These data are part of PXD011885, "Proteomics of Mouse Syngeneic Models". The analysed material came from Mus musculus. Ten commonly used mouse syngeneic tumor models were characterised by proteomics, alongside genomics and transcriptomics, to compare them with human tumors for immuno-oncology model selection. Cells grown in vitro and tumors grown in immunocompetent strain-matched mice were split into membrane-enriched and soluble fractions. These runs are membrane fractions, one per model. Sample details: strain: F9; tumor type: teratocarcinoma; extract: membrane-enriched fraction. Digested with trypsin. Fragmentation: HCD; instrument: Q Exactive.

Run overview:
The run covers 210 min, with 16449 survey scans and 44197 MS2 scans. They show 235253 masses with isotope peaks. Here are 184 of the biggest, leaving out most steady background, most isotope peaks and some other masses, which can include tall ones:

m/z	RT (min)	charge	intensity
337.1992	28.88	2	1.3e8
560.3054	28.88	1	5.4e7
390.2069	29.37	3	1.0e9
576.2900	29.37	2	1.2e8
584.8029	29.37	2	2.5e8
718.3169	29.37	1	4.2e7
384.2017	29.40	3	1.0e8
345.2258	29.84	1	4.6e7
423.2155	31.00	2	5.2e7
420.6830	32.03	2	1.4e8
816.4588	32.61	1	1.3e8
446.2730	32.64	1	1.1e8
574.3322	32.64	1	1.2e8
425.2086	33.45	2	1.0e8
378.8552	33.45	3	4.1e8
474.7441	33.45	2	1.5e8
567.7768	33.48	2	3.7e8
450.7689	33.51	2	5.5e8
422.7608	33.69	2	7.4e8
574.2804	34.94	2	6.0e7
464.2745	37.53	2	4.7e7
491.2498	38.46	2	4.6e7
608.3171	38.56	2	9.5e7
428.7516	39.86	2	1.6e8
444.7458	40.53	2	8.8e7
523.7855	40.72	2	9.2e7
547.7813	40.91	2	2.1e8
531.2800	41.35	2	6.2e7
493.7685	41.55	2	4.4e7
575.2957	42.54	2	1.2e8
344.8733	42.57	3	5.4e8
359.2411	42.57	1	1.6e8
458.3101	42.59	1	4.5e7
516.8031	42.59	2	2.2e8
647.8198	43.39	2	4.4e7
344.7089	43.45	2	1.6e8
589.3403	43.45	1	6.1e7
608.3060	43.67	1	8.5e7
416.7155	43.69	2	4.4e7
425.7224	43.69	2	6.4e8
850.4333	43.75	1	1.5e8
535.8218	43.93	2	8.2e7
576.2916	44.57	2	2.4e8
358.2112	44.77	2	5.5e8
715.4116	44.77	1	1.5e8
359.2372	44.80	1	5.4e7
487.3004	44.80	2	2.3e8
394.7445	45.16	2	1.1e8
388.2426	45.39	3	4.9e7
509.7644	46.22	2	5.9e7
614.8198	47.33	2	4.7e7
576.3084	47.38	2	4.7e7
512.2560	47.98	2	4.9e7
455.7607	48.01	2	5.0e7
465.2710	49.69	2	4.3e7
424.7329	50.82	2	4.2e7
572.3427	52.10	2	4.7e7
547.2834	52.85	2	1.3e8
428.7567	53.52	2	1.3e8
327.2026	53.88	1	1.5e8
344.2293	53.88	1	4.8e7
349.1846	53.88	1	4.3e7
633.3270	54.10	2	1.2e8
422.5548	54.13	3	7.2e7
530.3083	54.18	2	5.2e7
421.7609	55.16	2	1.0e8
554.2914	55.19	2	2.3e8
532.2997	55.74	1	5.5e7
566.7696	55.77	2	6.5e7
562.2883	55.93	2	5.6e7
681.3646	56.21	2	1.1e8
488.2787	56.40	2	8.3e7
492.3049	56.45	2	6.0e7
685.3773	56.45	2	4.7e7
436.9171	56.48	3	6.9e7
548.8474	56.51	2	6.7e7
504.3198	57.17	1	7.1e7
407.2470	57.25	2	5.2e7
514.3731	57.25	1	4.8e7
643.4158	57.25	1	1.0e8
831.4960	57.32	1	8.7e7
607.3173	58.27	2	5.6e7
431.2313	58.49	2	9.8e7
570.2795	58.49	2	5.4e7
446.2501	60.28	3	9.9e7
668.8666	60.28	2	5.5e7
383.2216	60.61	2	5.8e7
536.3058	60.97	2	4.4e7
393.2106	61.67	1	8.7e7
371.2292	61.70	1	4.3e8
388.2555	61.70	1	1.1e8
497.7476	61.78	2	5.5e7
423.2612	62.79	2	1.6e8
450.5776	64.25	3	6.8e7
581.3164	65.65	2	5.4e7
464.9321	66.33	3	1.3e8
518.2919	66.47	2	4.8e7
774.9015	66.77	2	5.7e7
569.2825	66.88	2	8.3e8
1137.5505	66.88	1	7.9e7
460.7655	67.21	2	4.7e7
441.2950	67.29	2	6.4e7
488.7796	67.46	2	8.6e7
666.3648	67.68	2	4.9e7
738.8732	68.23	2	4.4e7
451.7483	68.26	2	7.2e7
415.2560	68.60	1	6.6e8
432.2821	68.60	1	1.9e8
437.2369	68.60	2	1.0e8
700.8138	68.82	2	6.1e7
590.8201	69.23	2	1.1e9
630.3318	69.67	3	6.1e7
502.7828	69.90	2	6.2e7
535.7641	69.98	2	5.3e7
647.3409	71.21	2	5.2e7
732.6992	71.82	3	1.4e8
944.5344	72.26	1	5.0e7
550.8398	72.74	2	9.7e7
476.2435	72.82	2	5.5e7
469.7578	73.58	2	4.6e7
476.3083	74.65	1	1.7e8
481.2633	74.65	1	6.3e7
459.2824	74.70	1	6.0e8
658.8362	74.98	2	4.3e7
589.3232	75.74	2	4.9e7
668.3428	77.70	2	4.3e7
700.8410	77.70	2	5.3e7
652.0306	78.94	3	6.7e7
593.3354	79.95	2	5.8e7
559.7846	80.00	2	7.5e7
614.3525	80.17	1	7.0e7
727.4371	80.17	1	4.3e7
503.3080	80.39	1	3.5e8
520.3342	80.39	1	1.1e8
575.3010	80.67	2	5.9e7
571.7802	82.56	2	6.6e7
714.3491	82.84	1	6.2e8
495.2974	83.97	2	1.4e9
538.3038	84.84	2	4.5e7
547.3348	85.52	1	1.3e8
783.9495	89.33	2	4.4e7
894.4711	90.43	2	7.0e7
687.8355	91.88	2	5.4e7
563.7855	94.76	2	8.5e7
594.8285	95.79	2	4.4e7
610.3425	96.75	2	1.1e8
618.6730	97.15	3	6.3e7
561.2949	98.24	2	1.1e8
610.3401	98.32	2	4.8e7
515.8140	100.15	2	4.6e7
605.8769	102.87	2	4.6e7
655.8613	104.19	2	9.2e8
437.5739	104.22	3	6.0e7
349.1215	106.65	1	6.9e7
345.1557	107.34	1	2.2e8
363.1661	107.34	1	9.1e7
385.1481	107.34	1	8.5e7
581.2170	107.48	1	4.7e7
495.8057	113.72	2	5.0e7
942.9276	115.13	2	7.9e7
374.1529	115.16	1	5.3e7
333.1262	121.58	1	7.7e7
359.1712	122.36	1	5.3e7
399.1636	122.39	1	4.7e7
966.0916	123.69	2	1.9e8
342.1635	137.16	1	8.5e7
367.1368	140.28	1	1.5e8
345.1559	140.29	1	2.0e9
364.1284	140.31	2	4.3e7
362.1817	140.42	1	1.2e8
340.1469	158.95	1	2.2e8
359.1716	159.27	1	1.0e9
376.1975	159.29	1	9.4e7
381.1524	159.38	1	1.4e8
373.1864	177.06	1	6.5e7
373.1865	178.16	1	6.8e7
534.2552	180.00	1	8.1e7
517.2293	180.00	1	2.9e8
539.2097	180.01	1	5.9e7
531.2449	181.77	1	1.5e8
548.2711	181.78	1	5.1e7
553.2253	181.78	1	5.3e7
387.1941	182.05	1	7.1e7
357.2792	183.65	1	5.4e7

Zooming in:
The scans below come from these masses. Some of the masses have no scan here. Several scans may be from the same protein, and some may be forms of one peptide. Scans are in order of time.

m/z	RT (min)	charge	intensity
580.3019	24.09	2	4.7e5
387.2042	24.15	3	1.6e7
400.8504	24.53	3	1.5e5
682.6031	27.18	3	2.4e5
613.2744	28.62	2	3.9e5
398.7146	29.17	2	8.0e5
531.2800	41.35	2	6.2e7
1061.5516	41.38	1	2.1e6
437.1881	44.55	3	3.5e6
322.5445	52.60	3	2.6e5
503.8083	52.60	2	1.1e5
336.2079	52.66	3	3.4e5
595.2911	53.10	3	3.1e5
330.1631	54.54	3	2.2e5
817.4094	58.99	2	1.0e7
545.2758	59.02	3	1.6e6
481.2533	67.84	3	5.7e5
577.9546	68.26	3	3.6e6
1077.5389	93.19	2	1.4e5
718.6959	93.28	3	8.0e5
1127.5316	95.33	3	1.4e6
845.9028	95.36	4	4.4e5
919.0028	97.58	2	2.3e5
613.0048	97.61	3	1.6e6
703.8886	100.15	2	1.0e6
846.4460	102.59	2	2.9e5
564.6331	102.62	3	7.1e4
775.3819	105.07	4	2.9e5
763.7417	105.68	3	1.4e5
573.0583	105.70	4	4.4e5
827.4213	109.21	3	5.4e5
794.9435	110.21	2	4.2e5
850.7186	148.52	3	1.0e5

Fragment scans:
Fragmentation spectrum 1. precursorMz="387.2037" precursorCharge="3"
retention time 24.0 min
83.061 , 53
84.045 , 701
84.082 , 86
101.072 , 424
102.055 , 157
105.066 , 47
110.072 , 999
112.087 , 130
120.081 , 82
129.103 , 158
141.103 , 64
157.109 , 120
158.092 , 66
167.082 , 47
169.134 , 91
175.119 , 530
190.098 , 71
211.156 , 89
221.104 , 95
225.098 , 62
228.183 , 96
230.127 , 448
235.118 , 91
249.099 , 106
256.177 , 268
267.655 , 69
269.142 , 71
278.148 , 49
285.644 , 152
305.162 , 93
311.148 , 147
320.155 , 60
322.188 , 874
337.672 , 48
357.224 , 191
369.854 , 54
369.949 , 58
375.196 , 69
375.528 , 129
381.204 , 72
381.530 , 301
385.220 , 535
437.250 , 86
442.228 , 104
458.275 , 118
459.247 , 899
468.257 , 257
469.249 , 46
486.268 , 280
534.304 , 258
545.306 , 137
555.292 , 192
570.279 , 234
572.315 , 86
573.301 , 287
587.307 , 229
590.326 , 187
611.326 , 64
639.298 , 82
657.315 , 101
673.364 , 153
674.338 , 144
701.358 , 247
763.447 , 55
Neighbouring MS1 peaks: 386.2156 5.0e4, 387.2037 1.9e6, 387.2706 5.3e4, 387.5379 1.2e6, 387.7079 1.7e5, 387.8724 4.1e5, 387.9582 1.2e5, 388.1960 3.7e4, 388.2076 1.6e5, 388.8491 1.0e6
Marked peaks: y1 175.119; y2 322.188; y3 459.247; y3 2+ 230.127; y4 587.307; y5 674.338; y5 2+ 337.672; b2 256.177; b3 385.220; b4 486.268; b5 573.301; b6 701.358; y1-H2O 157.109; y1-NH3 158.092; y2-NH3 305.162; y4-NH3 570.279; y4-NH3 2+ 285.644; y5-NH3 657.315; b4-H2O 468.257; b5-H2O 555.292; b5-H2O 2+ 278.148; a2 228.183; a3 357.224; a4 458.275; a5 545.306; a6 673.364; precursor-H2O 3+ 381.204; precursor-NH3 3+ 381.530; E-H2O immonium 84.045; Q immonium 101.072; E immonium 102.055; H immonium 110.072; R-NH3 immonium 112.087; F immonium 120.081
Shortlist: {"RVETSQHFR": "99%"}

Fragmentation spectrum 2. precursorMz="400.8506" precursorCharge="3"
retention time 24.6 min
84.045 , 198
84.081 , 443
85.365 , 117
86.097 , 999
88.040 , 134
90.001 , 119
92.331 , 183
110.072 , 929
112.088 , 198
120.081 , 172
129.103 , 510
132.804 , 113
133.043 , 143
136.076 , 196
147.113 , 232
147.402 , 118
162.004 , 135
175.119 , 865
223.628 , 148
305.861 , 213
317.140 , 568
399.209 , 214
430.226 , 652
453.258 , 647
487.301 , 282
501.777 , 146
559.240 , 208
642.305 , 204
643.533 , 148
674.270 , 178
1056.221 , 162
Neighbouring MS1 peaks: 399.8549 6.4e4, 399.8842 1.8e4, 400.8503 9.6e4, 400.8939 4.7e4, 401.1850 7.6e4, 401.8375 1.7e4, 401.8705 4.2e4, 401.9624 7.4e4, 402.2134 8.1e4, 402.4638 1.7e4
Marked peaks: y1 175.119; y3 399.209; y4 559.240; y5 674.270; b2 317.140; b3 430.226; b5 642.305; L/I immonium 86.097; D immonium 88.040; H immonium 110.072; R-NH3 immonium 112.088; C(cam) immonium 133.043
Shortlist: {"RC[+57.0215]LPDC[+57.0215]SHR": "99%"}

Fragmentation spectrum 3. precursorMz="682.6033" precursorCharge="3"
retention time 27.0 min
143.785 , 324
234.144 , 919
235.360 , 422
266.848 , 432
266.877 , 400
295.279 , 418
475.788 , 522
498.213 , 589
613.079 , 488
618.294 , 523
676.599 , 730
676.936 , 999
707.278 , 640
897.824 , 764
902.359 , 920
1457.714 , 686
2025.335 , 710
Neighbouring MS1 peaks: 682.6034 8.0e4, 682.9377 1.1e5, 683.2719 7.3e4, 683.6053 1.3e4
Marked peaks: y2 234.144; y6 707.278; y16 2+ 902.359; b16-H2O 2+ 897.824; precursor-H2O 3+ 676.599; precursor-NH3 3+ 676.936
Shortlist: {"QNGSNDSDRYSDNDEDSK": "60%"}

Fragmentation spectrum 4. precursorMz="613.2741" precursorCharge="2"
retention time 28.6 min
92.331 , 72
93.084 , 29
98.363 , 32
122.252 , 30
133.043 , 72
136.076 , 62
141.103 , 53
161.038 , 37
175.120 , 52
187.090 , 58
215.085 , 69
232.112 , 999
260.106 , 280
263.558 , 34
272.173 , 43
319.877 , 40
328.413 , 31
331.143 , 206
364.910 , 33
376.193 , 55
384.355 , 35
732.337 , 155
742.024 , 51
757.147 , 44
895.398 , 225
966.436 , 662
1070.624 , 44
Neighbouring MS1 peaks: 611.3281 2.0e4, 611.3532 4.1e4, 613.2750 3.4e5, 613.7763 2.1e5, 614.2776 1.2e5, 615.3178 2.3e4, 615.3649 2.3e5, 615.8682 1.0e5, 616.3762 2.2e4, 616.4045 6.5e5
Marked peaks: y1 175.120; y3 376.193; y6 732.337; y7 895.398; y8 966.436; b2 260.106; b3 331.143; a1 133.043; a2 232.112; Y immonium 136.076
Shortlist: {"C[+57.0215]VAYNNQSNR": "99%"}

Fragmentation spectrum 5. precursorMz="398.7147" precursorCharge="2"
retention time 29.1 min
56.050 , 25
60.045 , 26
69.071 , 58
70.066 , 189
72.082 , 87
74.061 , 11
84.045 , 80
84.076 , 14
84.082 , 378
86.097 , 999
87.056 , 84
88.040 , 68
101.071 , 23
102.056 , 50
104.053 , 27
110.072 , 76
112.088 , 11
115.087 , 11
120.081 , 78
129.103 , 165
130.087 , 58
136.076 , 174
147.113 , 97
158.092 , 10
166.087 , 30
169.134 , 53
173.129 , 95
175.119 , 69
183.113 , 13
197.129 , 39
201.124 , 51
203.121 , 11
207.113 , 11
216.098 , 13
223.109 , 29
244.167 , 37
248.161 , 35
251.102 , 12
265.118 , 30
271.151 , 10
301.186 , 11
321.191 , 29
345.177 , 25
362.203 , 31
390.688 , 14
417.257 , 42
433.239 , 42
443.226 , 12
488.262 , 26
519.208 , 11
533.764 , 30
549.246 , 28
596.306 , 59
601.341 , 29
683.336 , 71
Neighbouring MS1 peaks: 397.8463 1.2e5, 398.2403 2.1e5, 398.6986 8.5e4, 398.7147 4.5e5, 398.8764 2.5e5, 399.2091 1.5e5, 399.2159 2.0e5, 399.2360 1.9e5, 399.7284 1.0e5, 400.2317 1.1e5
Marked peaks: y1 147.113; y2 248.161; y3 362.203; y4 433.239; y5 596.306; y6 683.336; b2 201.124; y1-H2O 129.103; y1-NH3 130.087; y3-NH3 345.177; b2-H2O 183.113; a2 173.129; int NT 216.098; int SY-CO 223.109; int SY 251.102; S immonium 60.045; T immonium 74.061; K-NH3 immonium 84.082; L/I immonium 86.097; N immonium 87.056; Y immonium 136.076
Shortlist: {"ISYANTK": "99%"}

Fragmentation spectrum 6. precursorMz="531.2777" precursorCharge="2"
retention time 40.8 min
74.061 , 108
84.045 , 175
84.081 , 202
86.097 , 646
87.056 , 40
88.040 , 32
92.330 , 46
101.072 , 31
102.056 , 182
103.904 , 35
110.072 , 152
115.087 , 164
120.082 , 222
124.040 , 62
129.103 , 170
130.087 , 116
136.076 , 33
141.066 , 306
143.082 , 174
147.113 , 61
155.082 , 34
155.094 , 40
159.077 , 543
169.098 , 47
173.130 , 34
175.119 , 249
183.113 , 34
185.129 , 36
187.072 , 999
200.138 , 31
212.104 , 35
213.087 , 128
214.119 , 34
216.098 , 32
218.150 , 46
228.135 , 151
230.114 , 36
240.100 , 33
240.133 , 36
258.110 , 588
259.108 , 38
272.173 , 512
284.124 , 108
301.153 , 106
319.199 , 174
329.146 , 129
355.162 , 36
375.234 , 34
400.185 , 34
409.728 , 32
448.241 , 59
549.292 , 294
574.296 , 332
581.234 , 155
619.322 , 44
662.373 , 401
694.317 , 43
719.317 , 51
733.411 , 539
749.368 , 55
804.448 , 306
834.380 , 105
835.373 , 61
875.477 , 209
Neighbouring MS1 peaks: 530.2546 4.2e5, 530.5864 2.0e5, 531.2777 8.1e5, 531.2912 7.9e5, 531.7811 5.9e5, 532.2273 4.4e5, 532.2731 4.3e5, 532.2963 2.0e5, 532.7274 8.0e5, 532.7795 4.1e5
Marked peaks: y1 147.113; y2 218.150; y3 319.199; y4 448.241; y5 549.292; y6 662.373; y7 733.411; y8 804.448; y9 875.477; b2 187.072; b3 258.110; b4 329.146; b5 400.185; y1-H2O 129.103; y1-NH3 130.087; y2-H2O 200.138; b3-H2O 240.100; a2 159.077; a3 230.114; a4 301.153; int AA-CO 115.087; int AA 143.082; int AL 185.129; int AAA 214.119; T immonium 74.061; E-H2O immonium 84.045; K-NH3 immonium 84.081; L/I immonium 86.097; E immonium 102.056
Shortlist: {"GEAAALTETAK": "99%"}

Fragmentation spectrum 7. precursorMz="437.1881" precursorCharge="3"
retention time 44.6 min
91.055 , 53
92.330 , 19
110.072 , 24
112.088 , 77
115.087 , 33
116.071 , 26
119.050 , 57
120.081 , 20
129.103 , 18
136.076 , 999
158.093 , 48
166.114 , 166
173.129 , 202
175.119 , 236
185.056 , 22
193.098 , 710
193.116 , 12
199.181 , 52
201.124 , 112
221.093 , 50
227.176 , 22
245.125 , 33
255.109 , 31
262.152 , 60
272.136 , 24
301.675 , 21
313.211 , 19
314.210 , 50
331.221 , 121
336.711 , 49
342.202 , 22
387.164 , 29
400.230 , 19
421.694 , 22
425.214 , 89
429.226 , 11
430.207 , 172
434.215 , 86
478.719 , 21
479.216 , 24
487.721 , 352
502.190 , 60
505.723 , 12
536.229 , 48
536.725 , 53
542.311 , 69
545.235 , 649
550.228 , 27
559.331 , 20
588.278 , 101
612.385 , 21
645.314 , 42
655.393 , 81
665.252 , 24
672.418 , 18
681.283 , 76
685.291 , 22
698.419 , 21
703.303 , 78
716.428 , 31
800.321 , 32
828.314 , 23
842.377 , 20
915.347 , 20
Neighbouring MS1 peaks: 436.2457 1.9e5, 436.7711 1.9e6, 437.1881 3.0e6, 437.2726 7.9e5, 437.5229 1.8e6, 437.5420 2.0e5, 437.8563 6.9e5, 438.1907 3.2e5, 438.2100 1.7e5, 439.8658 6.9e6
Marked peaks: y1 175.119; y2 262.152; y3 425.214; y4 588.278; y5 703.303; y6 2+ 430.207; y7 2+ 487.721; y8 2+ 545.235; b2 221.093; y1-NH3 158.093; y2-NH3 245.125; y5-H2O 685.291; y6-NH3 842.377; y6-NH3 2+ 421.694; y7-H2O 2+ 478.719; y8-H2O 2+ 536.229; y8-NH3 2+ 536.725; a2 193.098; int DR 272.136; int DDR 387.164; int DDRD 502.190; int YDDR 550.228; R-NH3 immonium 112.088; Y immonium 136.076; y7-H2O 2+ 13C 479.216
Shortlist: {"GYDDRDYYSR": "99%"}

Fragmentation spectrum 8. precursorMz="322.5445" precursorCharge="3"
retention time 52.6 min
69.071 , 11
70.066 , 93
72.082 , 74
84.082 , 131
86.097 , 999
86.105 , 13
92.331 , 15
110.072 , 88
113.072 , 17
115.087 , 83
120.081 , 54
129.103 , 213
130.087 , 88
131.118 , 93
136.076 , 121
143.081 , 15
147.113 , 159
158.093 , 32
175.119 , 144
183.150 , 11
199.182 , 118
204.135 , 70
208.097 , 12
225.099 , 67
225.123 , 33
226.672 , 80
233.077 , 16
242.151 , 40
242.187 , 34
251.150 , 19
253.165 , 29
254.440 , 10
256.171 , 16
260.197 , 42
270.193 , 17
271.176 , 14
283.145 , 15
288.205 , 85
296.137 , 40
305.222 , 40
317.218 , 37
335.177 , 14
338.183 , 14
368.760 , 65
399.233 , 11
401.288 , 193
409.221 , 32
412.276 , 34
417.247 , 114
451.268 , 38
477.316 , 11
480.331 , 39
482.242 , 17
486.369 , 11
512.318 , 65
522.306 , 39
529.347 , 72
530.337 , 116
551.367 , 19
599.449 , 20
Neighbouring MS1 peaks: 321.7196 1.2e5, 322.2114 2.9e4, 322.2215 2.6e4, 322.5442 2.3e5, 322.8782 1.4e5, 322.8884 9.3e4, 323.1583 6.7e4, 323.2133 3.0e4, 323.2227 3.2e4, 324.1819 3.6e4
Marked peaks: y1 147.113; y2 260.197; y4 486.369; y5 599.449; y6 2+ 368.760; y7 2+ 412.276; b2 143.081; y1-H2O 129.103; y1-NH3 130.087; y2-H2O 242.187; a2 115.087; int ASH 296.137; int SHI 338.183; int ASHI 409.221; int SHIL 451.268; K-NH3 immonium 84.082; L/I immonium 86.097; H immonium 110.072
Shortlist: {"AASHILILK": "99%"}

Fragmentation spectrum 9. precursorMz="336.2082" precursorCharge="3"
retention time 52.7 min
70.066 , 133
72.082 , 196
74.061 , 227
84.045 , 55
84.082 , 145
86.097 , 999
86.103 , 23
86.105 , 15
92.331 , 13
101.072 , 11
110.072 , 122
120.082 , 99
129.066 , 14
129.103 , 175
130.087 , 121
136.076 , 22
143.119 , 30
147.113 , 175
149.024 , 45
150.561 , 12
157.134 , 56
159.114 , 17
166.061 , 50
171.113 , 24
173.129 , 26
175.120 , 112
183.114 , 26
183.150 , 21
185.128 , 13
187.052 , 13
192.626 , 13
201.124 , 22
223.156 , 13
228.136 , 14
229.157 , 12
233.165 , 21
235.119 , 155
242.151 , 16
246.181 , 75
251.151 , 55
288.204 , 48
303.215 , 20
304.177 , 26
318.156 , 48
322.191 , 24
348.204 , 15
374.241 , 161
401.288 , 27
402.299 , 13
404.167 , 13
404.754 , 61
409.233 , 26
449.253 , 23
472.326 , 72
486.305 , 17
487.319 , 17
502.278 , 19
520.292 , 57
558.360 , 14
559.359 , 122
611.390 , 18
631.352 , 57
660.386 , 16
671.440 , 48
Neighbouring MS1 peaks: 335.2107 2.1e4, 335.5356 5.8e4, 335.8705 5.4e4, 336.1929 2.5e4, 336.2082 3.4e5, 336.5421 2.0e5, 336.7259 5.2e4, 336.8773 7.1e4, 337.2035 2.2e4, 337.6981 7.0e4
Marked peaks: y1 147.113; y1 2+ 74.061; y2 246.181; y3 2+ 159.114; y4 374.241; y5 487.319; y6 558.360; y7 671.440; y8 2+ 404.754; b4 449.253; b5 520.292; y1-H2O 129.103; y1-NH3 130.087; y2-NH3 229.157; b3-H2O 318.156; b5-H2O 502.278; a2 171.113; int GA-CO 101.072; int GA 129.066; int LA-CO 157.134; int LA 185.128; int HL-CO 223.156; int GAV 228.136; int PH 235.119; int ALG 242.151; int HL 251.151; int HLA 322.191; int PHL 348.204; P immonium 70.066; V immonium 72.082; K-NH3 immonium 84.082; L/I immonium 86.097; H immonium 110.072
Shortlist: {"TPHLALGAVK": "99%"}

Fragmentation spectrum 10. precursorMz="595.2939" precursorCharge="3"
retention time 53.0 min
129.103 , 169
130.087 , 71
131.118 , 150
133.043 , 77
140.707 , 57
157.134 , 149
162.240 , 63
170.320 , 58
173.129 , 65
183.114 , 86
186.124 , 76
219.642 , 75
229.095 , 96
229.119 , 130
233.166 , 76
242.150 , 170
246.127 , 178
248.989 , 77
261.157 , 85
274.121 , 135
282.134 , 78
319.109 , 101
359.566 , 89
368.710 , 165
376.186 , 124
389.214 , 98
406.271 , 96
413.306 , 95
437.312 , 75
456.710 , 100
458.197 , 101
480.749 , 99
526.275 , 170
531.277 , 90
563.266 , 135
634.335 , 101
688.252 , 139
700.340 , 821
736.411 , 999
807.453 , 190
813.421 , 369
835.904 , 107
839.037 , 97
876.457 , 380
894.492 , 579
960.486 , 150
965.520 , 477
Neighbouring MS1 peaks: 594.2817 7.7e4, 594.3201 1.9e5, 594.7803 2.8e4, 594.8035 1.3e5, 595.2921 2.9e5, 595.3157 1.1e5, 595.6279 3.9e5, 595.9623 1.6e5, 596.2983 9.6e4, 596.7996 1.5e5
Marked peaks: y2 261.157; y3 389.214; y4 526.275; y6 736.411; y6 2+ 368.710; y7 807.453; y8 894.492; y9 965.520; y16 2+ 835.904; b2 274.121; y1-H2O 129.103; y1-NH3 130.087; y8-H2O 876.457; b7-H2O 688.252; a2 246.127; int C[+57.0215]GT 319.109; C(cam) immonium 133.043
Shortlist: {"IC[+57.0215]GTGGC[+57.0215]LASAPLHQNK": "99%"}

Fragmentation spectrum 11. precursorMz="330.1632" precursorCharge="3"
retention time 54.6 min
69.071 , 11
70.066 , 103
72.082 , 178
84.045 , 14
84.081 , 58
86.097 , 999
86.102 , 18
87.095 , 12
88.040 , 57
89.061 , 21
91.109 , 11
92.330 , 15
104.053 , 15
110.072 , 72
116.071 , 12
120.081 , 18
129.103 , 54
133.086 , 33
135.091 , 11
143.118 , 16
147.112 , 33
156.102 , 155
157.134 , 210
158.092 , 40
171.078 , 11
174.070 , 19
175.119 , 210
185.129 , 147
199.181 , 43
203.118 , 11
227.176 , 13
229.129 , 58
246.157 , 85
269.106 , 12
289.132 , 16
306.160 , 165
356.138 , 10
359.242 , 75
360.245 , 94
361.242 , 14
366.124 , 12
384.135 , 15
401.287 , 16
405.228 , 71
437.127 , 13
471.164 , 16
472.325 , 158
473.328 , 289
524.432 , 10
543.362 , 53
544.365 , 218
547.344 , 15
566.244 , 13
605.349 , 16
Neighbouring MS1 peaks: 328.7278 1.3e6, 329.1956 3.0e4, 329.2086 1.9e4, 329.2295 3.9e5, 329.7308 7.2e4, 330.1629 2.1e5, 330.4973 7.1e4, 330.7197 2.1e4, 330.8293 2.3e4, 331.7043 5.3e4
Marked peaks: y1 175.119; y2 306.160; y3 405.228; y3 2+ 203.118; y5 605.349; b3 384.135; b4 471.164; y1-NH3 158.092; y2-NH3 289.132; b3-H2O 366.124; b5-H2O 566.244; a1 88.040; a3 356.138; int MH 269.106; V immonium 72.082; L/I immonium 86.097; M immonium 104.053; H immonium 110.072
Shortlist: {"DMHSLVMR": "99%"}

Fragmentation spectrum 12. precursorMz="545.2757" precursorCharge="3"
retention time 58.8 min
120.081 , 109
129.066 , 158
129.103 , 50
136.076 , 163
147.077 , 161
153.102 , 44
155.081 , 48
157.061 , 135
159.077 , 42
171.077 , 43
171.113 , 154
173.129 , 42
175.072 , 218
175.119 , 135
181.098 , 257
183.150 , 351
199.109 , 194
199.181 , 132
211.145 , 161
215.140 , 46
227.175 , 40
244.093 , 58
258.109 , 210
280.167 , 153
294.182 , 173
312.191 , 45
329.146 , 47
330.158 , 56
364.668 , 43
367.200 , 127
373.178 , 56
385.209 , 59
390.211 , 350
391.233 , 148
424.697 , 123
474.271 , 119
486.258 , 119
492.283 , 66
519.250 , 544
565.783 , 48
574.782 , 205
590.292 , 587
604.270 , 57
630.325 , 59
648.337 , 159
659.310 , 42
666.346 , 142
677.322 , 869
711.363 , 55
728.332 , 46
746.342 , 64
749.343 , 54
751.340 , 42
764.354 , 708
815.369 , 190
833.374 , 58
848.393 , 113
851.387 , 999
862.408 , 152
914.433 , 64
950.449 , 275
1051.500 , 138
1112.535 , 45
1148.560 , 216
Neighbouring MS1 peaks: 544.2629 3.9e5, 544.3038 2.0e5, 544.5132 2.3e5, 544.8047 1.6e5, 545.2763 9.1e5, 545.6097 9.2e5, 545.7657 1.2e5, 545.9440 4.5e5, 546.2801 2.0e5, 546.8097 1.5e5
Marked peaks: y1 175.119; y3 390.211; y4 519.250; y5 590.292; y6 677.322; y7 764.354; y8 851.387; y9 950.449; y10 1051.500; y11 1148.560; y11 2+ 574.782; b2 175.072; b4 373.178; b5 486.258; y6-H2O 659.310; y6-H2O 2+ 330.158; y7-H2O 746.342; y8-H2O 833.374; y11-H2O 2+ 565.783; b2-H2O 157.061; b3-H2O 258.109; b7-H2O 666.346; a2 147.077; int SA 159.077; int TP-CO 171.113; int TP-H2O 181.098; int PL-CO 183.150; int TP 199.109; int PL 211.145; int EN 244.093; int TPL-H2O 294.182; int TPL 312.191; int PTVS 385.209
Shortlist: {"SSTPLPTVSSSAENTR": "99%"}

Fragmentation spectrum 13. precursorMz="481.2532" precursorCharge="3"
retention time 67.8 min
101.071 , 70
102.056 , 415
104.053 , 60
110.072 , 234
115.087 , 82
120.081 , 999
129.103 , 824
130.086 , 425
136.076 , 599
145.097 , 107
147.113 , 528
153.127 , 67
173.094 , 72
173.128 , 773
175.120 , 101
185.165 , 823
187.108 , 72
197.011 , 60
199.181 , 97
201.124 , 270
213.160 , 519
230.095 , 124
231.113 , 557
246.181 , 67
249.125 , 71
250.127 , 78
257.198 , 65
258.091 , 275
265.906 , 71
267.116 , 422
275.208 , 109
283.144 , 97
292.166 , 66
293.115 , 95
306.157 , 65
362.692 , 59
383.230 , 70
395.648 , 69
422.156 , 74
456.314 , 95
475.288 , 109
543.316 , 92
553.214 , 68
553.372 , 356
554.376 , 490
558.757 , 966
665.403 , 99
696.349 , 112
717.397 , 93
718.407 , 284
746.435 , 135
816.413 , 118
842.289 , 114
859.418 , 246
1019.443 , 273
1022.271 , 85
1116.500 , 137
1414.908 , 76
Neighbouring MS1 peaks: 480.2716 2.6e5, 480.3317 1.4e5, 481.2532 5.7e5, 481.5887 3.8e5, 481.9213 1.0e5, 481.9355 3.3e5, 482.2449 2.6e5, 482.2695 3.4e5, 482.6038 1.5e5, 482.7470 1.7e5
Marked peaks: y1 147.113; y2 275.208; y5 696.349; y6 859.418; y7 1019.443; y8 1116.500; y8 2+ 558.757; b2 213.160; y1-H2O 129.103; y1-NH3 130.086; y2-H2O 257.198; a2 185.165; int YEE 422.156; E immonium 102.056; Y immonium 136.076
Shortlist: {"VLIPC[+57.0215]YEEYKK": "99%"}

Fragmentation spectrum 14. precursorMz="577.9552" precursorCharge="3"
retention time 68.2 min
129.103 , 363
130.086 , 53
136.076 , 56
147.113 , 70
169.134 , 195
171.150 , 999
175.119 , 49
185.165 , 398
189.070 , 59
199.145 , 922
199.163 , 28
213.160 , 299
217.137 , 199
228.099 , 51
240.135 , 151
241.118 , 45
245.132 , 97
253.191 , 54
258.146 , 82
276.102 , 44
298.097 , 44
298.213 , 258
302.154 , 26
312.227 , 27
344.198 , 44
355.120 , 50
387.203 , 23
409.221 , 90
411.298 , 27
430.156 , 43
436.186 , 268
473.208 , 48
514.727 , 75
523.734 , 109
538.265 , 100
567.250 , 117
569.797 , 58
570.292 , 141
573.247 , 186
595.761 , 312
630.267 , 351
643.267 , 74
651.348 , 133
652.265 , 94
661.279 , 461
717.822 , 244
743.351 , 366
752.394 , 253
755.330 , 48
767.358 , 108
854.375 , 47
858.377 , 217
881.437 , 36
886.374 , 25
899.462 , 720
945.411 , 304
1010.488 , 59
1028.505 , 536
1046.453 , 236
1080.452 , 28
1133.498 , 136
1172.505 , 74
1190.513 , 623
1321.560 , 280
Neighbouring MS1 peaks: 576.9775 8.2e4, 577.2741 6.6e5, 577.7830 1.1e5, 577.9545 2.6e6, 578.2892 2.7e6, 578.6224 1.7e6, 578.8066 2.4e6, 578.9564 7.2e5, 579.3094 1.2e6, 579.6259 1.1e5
Marked peaks: y1 147.113; y3 436.186; y4 573.247; y5 630.267; y6 743.351; y7 858.377; y8 945.411; y8 2+ 473.208; y9 1046.453; y9 2+ 523.734; y10 1133.498; y10 2+ 567.250; y11 1190.513; y11 2+ 595.761; y12 1321.560; y12 2+ 661.279; y13 2+ 717.822; y14 2+ 767.358; b2 199.145; b3 298.213; b4 411.298; y1-H2O 129.103; y1-NH3 130.086; y2-H2O 258.146; y9-H2O 2+ 514.727; y11-H2O 1172.505; a2 171.150; int VL-CO 185.165; int MG 189.070; int VL 213.160; int LM-CO 217.137; int LM 245.132; int MGS 276.102; int HC[+57.0215] 298.097; int LMG 302.154; int VVL 312.227; int VLM 344.198; int GHC[+57.0215] 355.120
Shortlist: {"VVVLMGSTSDLGHC[+57.0215]EK": "99%"}

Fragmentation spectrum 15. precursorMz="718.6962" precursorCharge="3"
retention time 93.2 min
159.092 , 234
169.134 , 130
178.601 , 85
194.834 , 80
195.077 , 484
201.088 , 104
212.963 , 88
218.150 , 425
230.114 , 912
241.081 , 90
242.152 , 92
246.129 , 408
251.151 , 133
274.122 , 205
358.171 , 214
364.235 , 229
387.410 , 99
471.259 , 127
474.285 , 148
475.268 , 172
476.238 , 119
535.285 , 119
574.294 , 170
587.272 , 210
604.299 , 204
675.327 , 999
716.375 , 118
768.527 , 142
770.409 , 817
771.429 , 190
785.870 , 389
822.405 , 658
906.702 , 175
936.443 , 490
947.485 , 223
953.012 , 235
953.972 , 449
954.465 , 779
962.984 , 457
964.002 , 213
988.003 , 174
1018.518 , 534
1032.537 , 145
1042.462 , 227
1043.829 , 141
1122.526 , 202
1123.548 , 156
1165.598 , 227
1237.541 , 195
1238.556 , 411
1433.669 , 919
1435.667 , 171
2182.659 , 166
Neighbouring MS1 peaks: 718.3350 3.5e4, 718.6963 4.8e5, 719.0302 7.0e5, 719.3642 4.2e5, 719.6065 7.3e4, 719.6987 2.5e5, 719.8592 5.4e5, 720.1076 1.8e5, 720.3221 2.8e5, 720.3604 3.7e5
Marked peaks: y2 218.150; y4 476.238; y5 604.299; y6 675.327; y7 822.405; y8 936.443; y9 1122.526; y10 1237.541; y12 1433.669; y13 2+ 785.870; y16 2+ 962.984; b2 230.114; b3 358.171; b4 471.259; b9 1032.537; y5-NH3 587.272; y16-H2O 2+ 953.972; y16-NH3 2+ 954.465; int EA 201.088; int QL 242.152; int LH 251.151; int LLH 364.235; W immonium 159.092
Shortlist: {"TQQLLHPVDWNFAQEEAK": "99%"}

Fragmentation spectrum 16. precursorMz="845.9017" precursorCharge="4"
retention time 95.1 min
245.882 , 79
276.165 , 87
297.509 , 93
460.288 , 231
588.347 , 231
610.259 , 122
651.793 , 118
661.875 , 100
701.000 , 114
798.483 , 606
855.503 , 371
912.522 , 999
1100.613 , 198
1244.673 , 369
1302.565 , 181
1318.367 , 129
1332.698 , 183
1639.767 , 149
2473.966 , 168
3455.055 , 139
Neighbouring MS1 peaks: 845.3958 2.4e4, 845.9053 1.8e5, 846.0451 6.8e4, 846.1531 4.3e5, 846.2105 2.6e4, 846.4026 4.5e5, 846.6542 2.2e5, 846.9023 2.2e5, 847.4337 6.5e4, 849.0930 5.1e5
Marked peaks: y2 276.165; y4 460.288; y5 588.347; y7 798.483; y8 855.503; y9 912.522; y11 1100.613; y13 1244.673; b5 610.259; b12 1302.565; b12 2+ 651.793
Shortlist: {"TEHNQSYSQAGVTETEWTSGSSTGGPLQALTR": "90%"}

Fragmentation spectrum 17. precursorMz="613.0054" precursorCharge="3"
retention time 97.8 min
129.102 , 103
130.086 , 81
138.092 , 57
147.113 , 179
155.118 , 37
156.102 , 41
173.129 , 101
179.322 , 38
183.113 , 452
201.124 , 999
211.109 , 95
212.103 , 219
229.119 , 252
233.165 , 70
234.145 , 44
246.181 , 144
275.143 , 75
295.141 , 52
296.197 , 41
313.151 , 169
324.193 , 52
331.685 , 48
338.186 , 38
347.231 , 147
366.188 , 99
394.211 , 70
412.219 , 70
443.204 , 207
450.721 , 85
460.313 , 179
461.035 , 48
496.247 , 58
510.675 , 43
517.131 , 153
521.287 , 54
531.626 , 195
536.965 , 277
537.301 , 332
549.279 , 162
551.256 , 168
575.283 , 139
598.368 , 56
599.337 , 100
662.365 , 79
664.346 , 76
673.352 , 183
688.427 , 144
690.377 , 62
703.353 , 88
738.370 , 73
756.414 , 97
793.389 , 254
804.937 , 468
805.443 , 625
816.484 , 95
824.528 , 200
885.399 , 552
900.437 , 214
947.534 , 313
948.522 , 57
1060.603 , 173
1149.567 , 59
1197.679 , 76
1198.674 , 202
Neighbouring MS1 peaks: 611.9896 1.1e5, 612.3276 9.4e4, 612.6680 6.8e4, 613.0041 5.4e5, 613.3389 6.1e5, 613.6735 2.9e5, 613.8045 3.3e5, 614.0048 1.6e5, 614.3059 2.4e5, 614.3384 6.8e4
Marked peaks: y1 147.113; y2 246.181; y3 347.231; y4 460.313; y6 688.427; y7 816.484; y8 947.534; y9 1060.603; y10 1197.679; y10 2+ 599.337; y13 2+ 756.414; y14 2+ 804.937; y14 3+ 536.965; b2 229.119; b10 1149.567; b10 2+ 575.283; y1-H2O 129.102; y1-NH3 130.086; y12-H2O 2+ 690.377; b2-H2O 211.109; a2 201.124; int PNT-H2O 295.141; int PNT 313.151; int VPNT 412.219; int PNTVH 549.279; int PNTVHL 662.365; y14 3+ 13C 537.301; y14 2+ 13C 805.443
Shortlist: {"EVPNTVHLMQLDITVK": "99%"}

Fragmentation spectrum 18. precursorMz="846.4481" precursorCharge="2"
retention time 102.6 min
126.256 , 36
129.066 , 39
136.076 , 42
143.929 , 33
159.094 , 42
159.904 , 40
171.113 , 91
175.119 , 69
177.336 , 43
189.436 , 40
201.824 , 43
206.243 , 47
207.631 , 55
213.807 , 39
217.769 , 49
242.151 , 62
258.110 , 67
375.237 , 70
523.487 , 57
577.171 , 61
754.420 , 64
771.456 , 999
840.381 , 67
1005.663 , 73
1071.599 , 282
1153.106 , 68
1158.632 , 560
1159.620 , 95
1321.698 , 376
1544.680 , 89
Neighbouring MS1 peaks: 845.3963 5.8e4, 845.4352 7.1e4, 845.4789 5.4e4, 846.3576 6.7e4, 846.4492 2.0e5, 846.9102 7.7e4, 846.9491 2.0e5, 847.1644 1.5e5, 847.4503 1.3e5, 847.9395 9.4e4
Marked peaks: y1 175.119; y3 375.237; y6 771.456; y9 1071.599; y10 1158.632; y11 1321.698; b2 171.113; b3 242.151; int GA 129.066; int GAE 258.110; Y immonium 136.076; W immonium 159.094
Shortlist: {"IGAEYSSNVPIWSLR": "99%"}

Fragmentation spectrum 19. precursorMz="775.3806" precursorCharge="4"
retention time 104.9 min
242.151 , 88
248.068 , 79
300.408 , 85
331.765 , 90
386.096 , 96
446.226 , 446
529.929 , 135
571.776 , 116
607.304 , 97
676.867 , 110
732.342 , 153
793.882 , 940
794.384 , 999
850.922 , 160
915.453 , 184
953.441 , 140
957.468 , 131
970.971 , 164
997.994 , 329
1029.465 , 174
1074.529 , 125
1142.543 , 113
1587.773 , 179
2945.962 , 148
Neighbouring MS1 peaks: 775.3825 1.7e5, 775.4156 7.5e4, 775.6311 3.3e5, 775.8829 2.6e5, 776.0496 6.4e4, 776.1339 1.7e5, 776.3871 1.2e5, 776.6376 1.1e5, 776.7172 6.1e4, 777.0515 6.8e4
Marked peaks: y4 446.226; y8 953.441; y14 2+ 793.882; b2 248.068; b6 732.342; b9 1029.465; b10 1142.543; b10 2+ 571.776; int LQ 242.151; y14 2+ 13C 794.384
Shortlist: {"C[+57.0215]SENKLPAELQELPGLTHQYWSAPSDK": "90%"}

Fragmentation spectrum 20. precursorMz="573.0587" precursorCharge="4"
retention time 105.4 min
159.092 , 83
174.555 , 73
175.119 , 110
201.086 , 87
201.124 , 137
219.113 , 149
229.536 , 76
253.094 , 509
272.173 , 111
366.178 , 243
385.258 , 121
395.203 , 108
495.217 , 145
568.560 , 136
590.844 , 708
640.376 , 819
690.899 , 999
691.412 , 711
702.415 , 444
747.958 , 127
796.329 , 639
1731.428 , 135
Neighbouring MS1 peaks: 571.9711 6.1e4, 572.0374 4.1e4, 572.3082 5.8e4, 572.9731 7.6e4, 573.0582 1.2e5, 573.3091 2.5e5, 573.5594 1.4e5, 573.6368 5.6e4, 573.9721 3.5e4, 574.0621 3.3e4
Marked peaks: y1 175.119; y2 272.173; y3 385.258; y10 2+ 590.844; y11 2+ 640.376; y12 2+ 690.899; b2 253.094; b3 366.178; b4 495.217; b6 796.329; precursor-H2O 4+ 568.560; int TV 201.124; W immonium 159.092
Shortlist: {"DHLEWDLTVSRPLNVELPR": "99%"}

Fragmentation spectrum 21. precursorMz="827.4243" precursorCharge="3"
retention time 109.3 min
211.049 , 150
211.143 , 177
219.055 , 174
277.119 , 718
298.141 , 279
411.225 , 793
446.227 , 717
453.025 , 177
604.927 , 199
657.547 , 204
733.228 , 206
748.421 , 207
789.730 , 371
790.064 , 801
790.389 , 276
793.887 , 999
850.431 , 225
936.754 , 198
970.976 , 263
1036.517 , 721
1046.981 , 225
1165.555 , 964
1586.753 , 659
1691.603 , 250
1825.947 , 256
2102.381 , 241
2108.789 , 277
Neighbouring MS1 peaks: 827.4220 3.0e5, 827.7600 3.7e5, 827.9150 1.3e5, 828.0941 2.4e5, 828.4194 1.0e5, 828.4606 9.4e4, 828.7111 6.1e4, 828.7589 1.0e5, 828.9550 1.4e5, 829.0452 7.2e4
Against scan 19, the neutral mass is about 618.24 Da lighter. Shared peaks include that scan's y4 and y14 2+. Shifted by that mass: that scan's b9 to 411.225 (b4 here).
Marked peaks: y4 446.227; y14 1586.753; y14 2+ 793.887; y15 2+ 850.431; y21 3+ 789.730; b2 211.143; b4 411.225; int PAE 298.141; y21 3+ 13C 790.064
Shortlist: {"LPAELQELPGLTHQYWSAPSDK": "60%"}

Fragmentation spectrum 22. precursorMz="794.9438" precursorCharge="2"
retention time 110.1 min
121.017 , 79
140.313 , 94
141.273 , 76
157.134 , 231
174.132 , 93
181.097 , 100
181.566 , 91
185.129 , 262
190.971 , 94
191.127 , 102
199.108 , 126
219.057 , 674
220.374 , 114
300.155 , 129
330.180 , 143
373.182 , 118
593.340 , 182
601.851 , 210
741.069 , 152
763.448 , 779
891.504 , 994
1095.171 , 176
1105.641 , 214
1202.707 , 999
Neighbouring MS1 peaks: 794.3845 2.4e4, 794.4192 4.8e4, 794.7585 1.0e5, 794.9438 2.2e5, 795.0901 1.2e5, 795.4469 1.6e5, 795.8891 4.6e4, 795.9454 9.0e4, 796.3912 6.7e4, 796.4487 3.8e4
Marked peaks: y5 593.340; y7 763.448; y8 891.504; y10 1105.641; y11 1202.707; y11 2+ 601.851; b2 185.129; b3 300.155; a2 157.134; int PT-H2O 181.097; int PT 199.108
Shortlist: {"ALDSPTLQGLSFIAR": "99%"}

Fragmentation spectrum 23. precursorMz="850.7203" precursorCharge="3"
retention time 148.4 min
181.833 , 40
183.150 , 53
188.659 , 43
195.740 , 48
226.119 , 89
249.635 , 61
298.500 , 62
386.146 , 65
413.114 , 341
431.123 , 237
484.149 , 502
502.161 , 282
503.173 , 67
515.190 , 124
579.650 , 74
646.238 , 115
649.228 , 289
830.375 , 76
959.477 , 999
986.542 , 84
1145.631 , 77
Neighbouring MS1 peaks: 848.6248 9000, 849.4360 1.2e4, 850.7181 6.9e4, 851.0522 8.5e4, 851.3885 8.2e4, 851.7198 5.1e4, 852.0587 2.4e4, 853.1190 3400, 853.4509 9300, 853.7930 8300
Marked peaks: y7 959.477; b4 431.123; b5 502.161; b6 649.228; b4-H2O 413.114; b5-H2O 484.149; int PQ 226.119; int PQC[+57.0215] 386.146; int PQC[+57.0215]E 515.190
Shortlist: {"C[+39.9949]GETAFIAPQC[+57.0215]EMIPIEWVC[+57.0215]R": "35%"}

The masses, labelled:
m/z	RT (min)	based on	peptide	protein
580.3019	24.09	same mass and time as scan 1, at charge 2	RVETSQHFR	Tmpo
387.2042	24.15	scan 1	RVETSQHFR	Tmpo
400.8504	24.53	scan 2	RC[+57.0215]LPDC[+57.0215]SHR	Porcn
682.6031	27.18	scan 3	QNGSNDSDRYSDNDEDSK (uncertain)	Tmpo, if the peptide is right
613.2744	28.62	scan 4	C[+57.0215]VAYNNQSNR	Utp4
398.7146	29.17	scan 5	ISYANTK	Mrpl4
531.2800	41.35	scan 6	GEAAALTETAK	Abcc4
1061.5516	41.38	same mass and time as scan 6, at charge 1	GEAAALTETAK	Abcc4
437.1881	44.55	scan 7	GYDDRDYYSR	Tra2b
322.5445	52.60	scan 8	AASHILILK	Abcc4
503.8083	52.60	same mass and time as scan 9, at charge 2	TPHLALGAVK	Itga9
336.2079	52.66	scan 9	TPHLALGAVK	Itga9
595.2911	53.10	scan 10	IC[+57.0215]GTGGC[+57.0215]LASAPLHQNK	Spryd7
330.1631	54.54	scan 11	DMHSLVMR	Spryd7
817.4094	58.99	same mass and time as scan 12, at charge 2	SSTPLPTVSSSAENTR	Tmpo
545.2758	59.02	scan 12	SSTPLPTVSSSAENTR	Tmpo
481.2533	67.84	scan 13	VLIPC[+57.0215]YEEYKK	Itga9
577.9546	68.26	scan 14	VVVLMGSTSDLGHC[+57.0215]EK	Paics
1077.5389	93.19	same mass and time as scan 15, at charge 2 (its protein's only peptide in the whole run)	TQQLLHPVDWNFAQEEAK	Cln8 (rests on one peptide)
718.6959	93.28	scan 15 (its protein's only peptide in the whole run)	TQQLLHPVDWNFAQEEAK	Cln8 (rests on one peptide)
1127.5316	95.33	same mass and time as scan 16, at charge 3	TEHNQSYSQAGVTETEWTSGSSTGGPLQALTR	Tmpo
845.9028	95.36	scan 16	TEHNQSYSQAGVTETEWTSGSSTGGPLQALTR	Tmpo
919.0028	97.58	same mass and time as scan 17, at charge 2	EVPNTVHLMQLDITVK	Ndufa6
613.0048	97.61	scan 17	EVPNTVHLMQLDITVK	Ndufa6
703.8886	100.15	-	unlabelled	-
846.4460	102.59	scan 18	IGAEYSSNVPIWSLR	Pomt1
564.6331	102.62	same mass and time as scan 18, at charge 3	IGAEYSSNVPIWSLR	Pomt1
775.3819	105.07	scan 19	C[+57.0215]SENKLPAELQELPGLTHQYWSAPSDK	Apex1
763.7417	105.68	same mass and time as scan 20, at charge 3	DHLEWDLTVSRPLNVELPR	Porcn
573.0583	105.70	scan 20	DHLEWDLTVSRPLNVELPR	Porcn
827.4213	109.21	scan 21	LPAELQELPGLTHQYWSAPSDK (uncertain)	Apex1, if the peptide is right
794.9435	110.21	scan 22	ALDSPTLQGLSFIAR	Abcc4
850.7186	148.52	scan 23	C[+39.9949]GETAFIAPQC[+57.0215]EMIPIEWVC[+57.0215]R (only a guess)	Paics, if the peptide is right

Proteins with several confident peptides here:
- Scans 1, 12 and 16: 3 peptides of Lamina-associated polypeptide 2, isoforms beta/delta/epsilon/gamma (Tmpo, Q61029). These scans cover residues 157-172, 216-247 and 260-268 of its 452 residues. Scan 3 may belong here too.
- Scans 2 and 20: 2 peptides of Protein-serine O-palmitoleoyltransferase porcupine (Porcn, Q9JJJ7). These scans cover residues 278-296 and 380-388 of its 461 residues.
- Scans 6, 8 and 22: 3 peptides of ATP-binding cassette sub-family C member 4 (Abcc4, E9Q236). These scans cover residues 422-436, 599-607 and 1279-1289 of its 1325 residues.
- Scans 9 and 13: 2 peptides of Integrin alpha-9 (Itga9, B8JK39). These scans cover residues 176-186 and 645-654 of its 1036 residues.
- Scans 10 and 11: 2 peptides of SPRY domain-containing protein 7 (Spryd7, Q3TFQ1). These scans cover residues 48-64 and 96-103 of its 196 residues.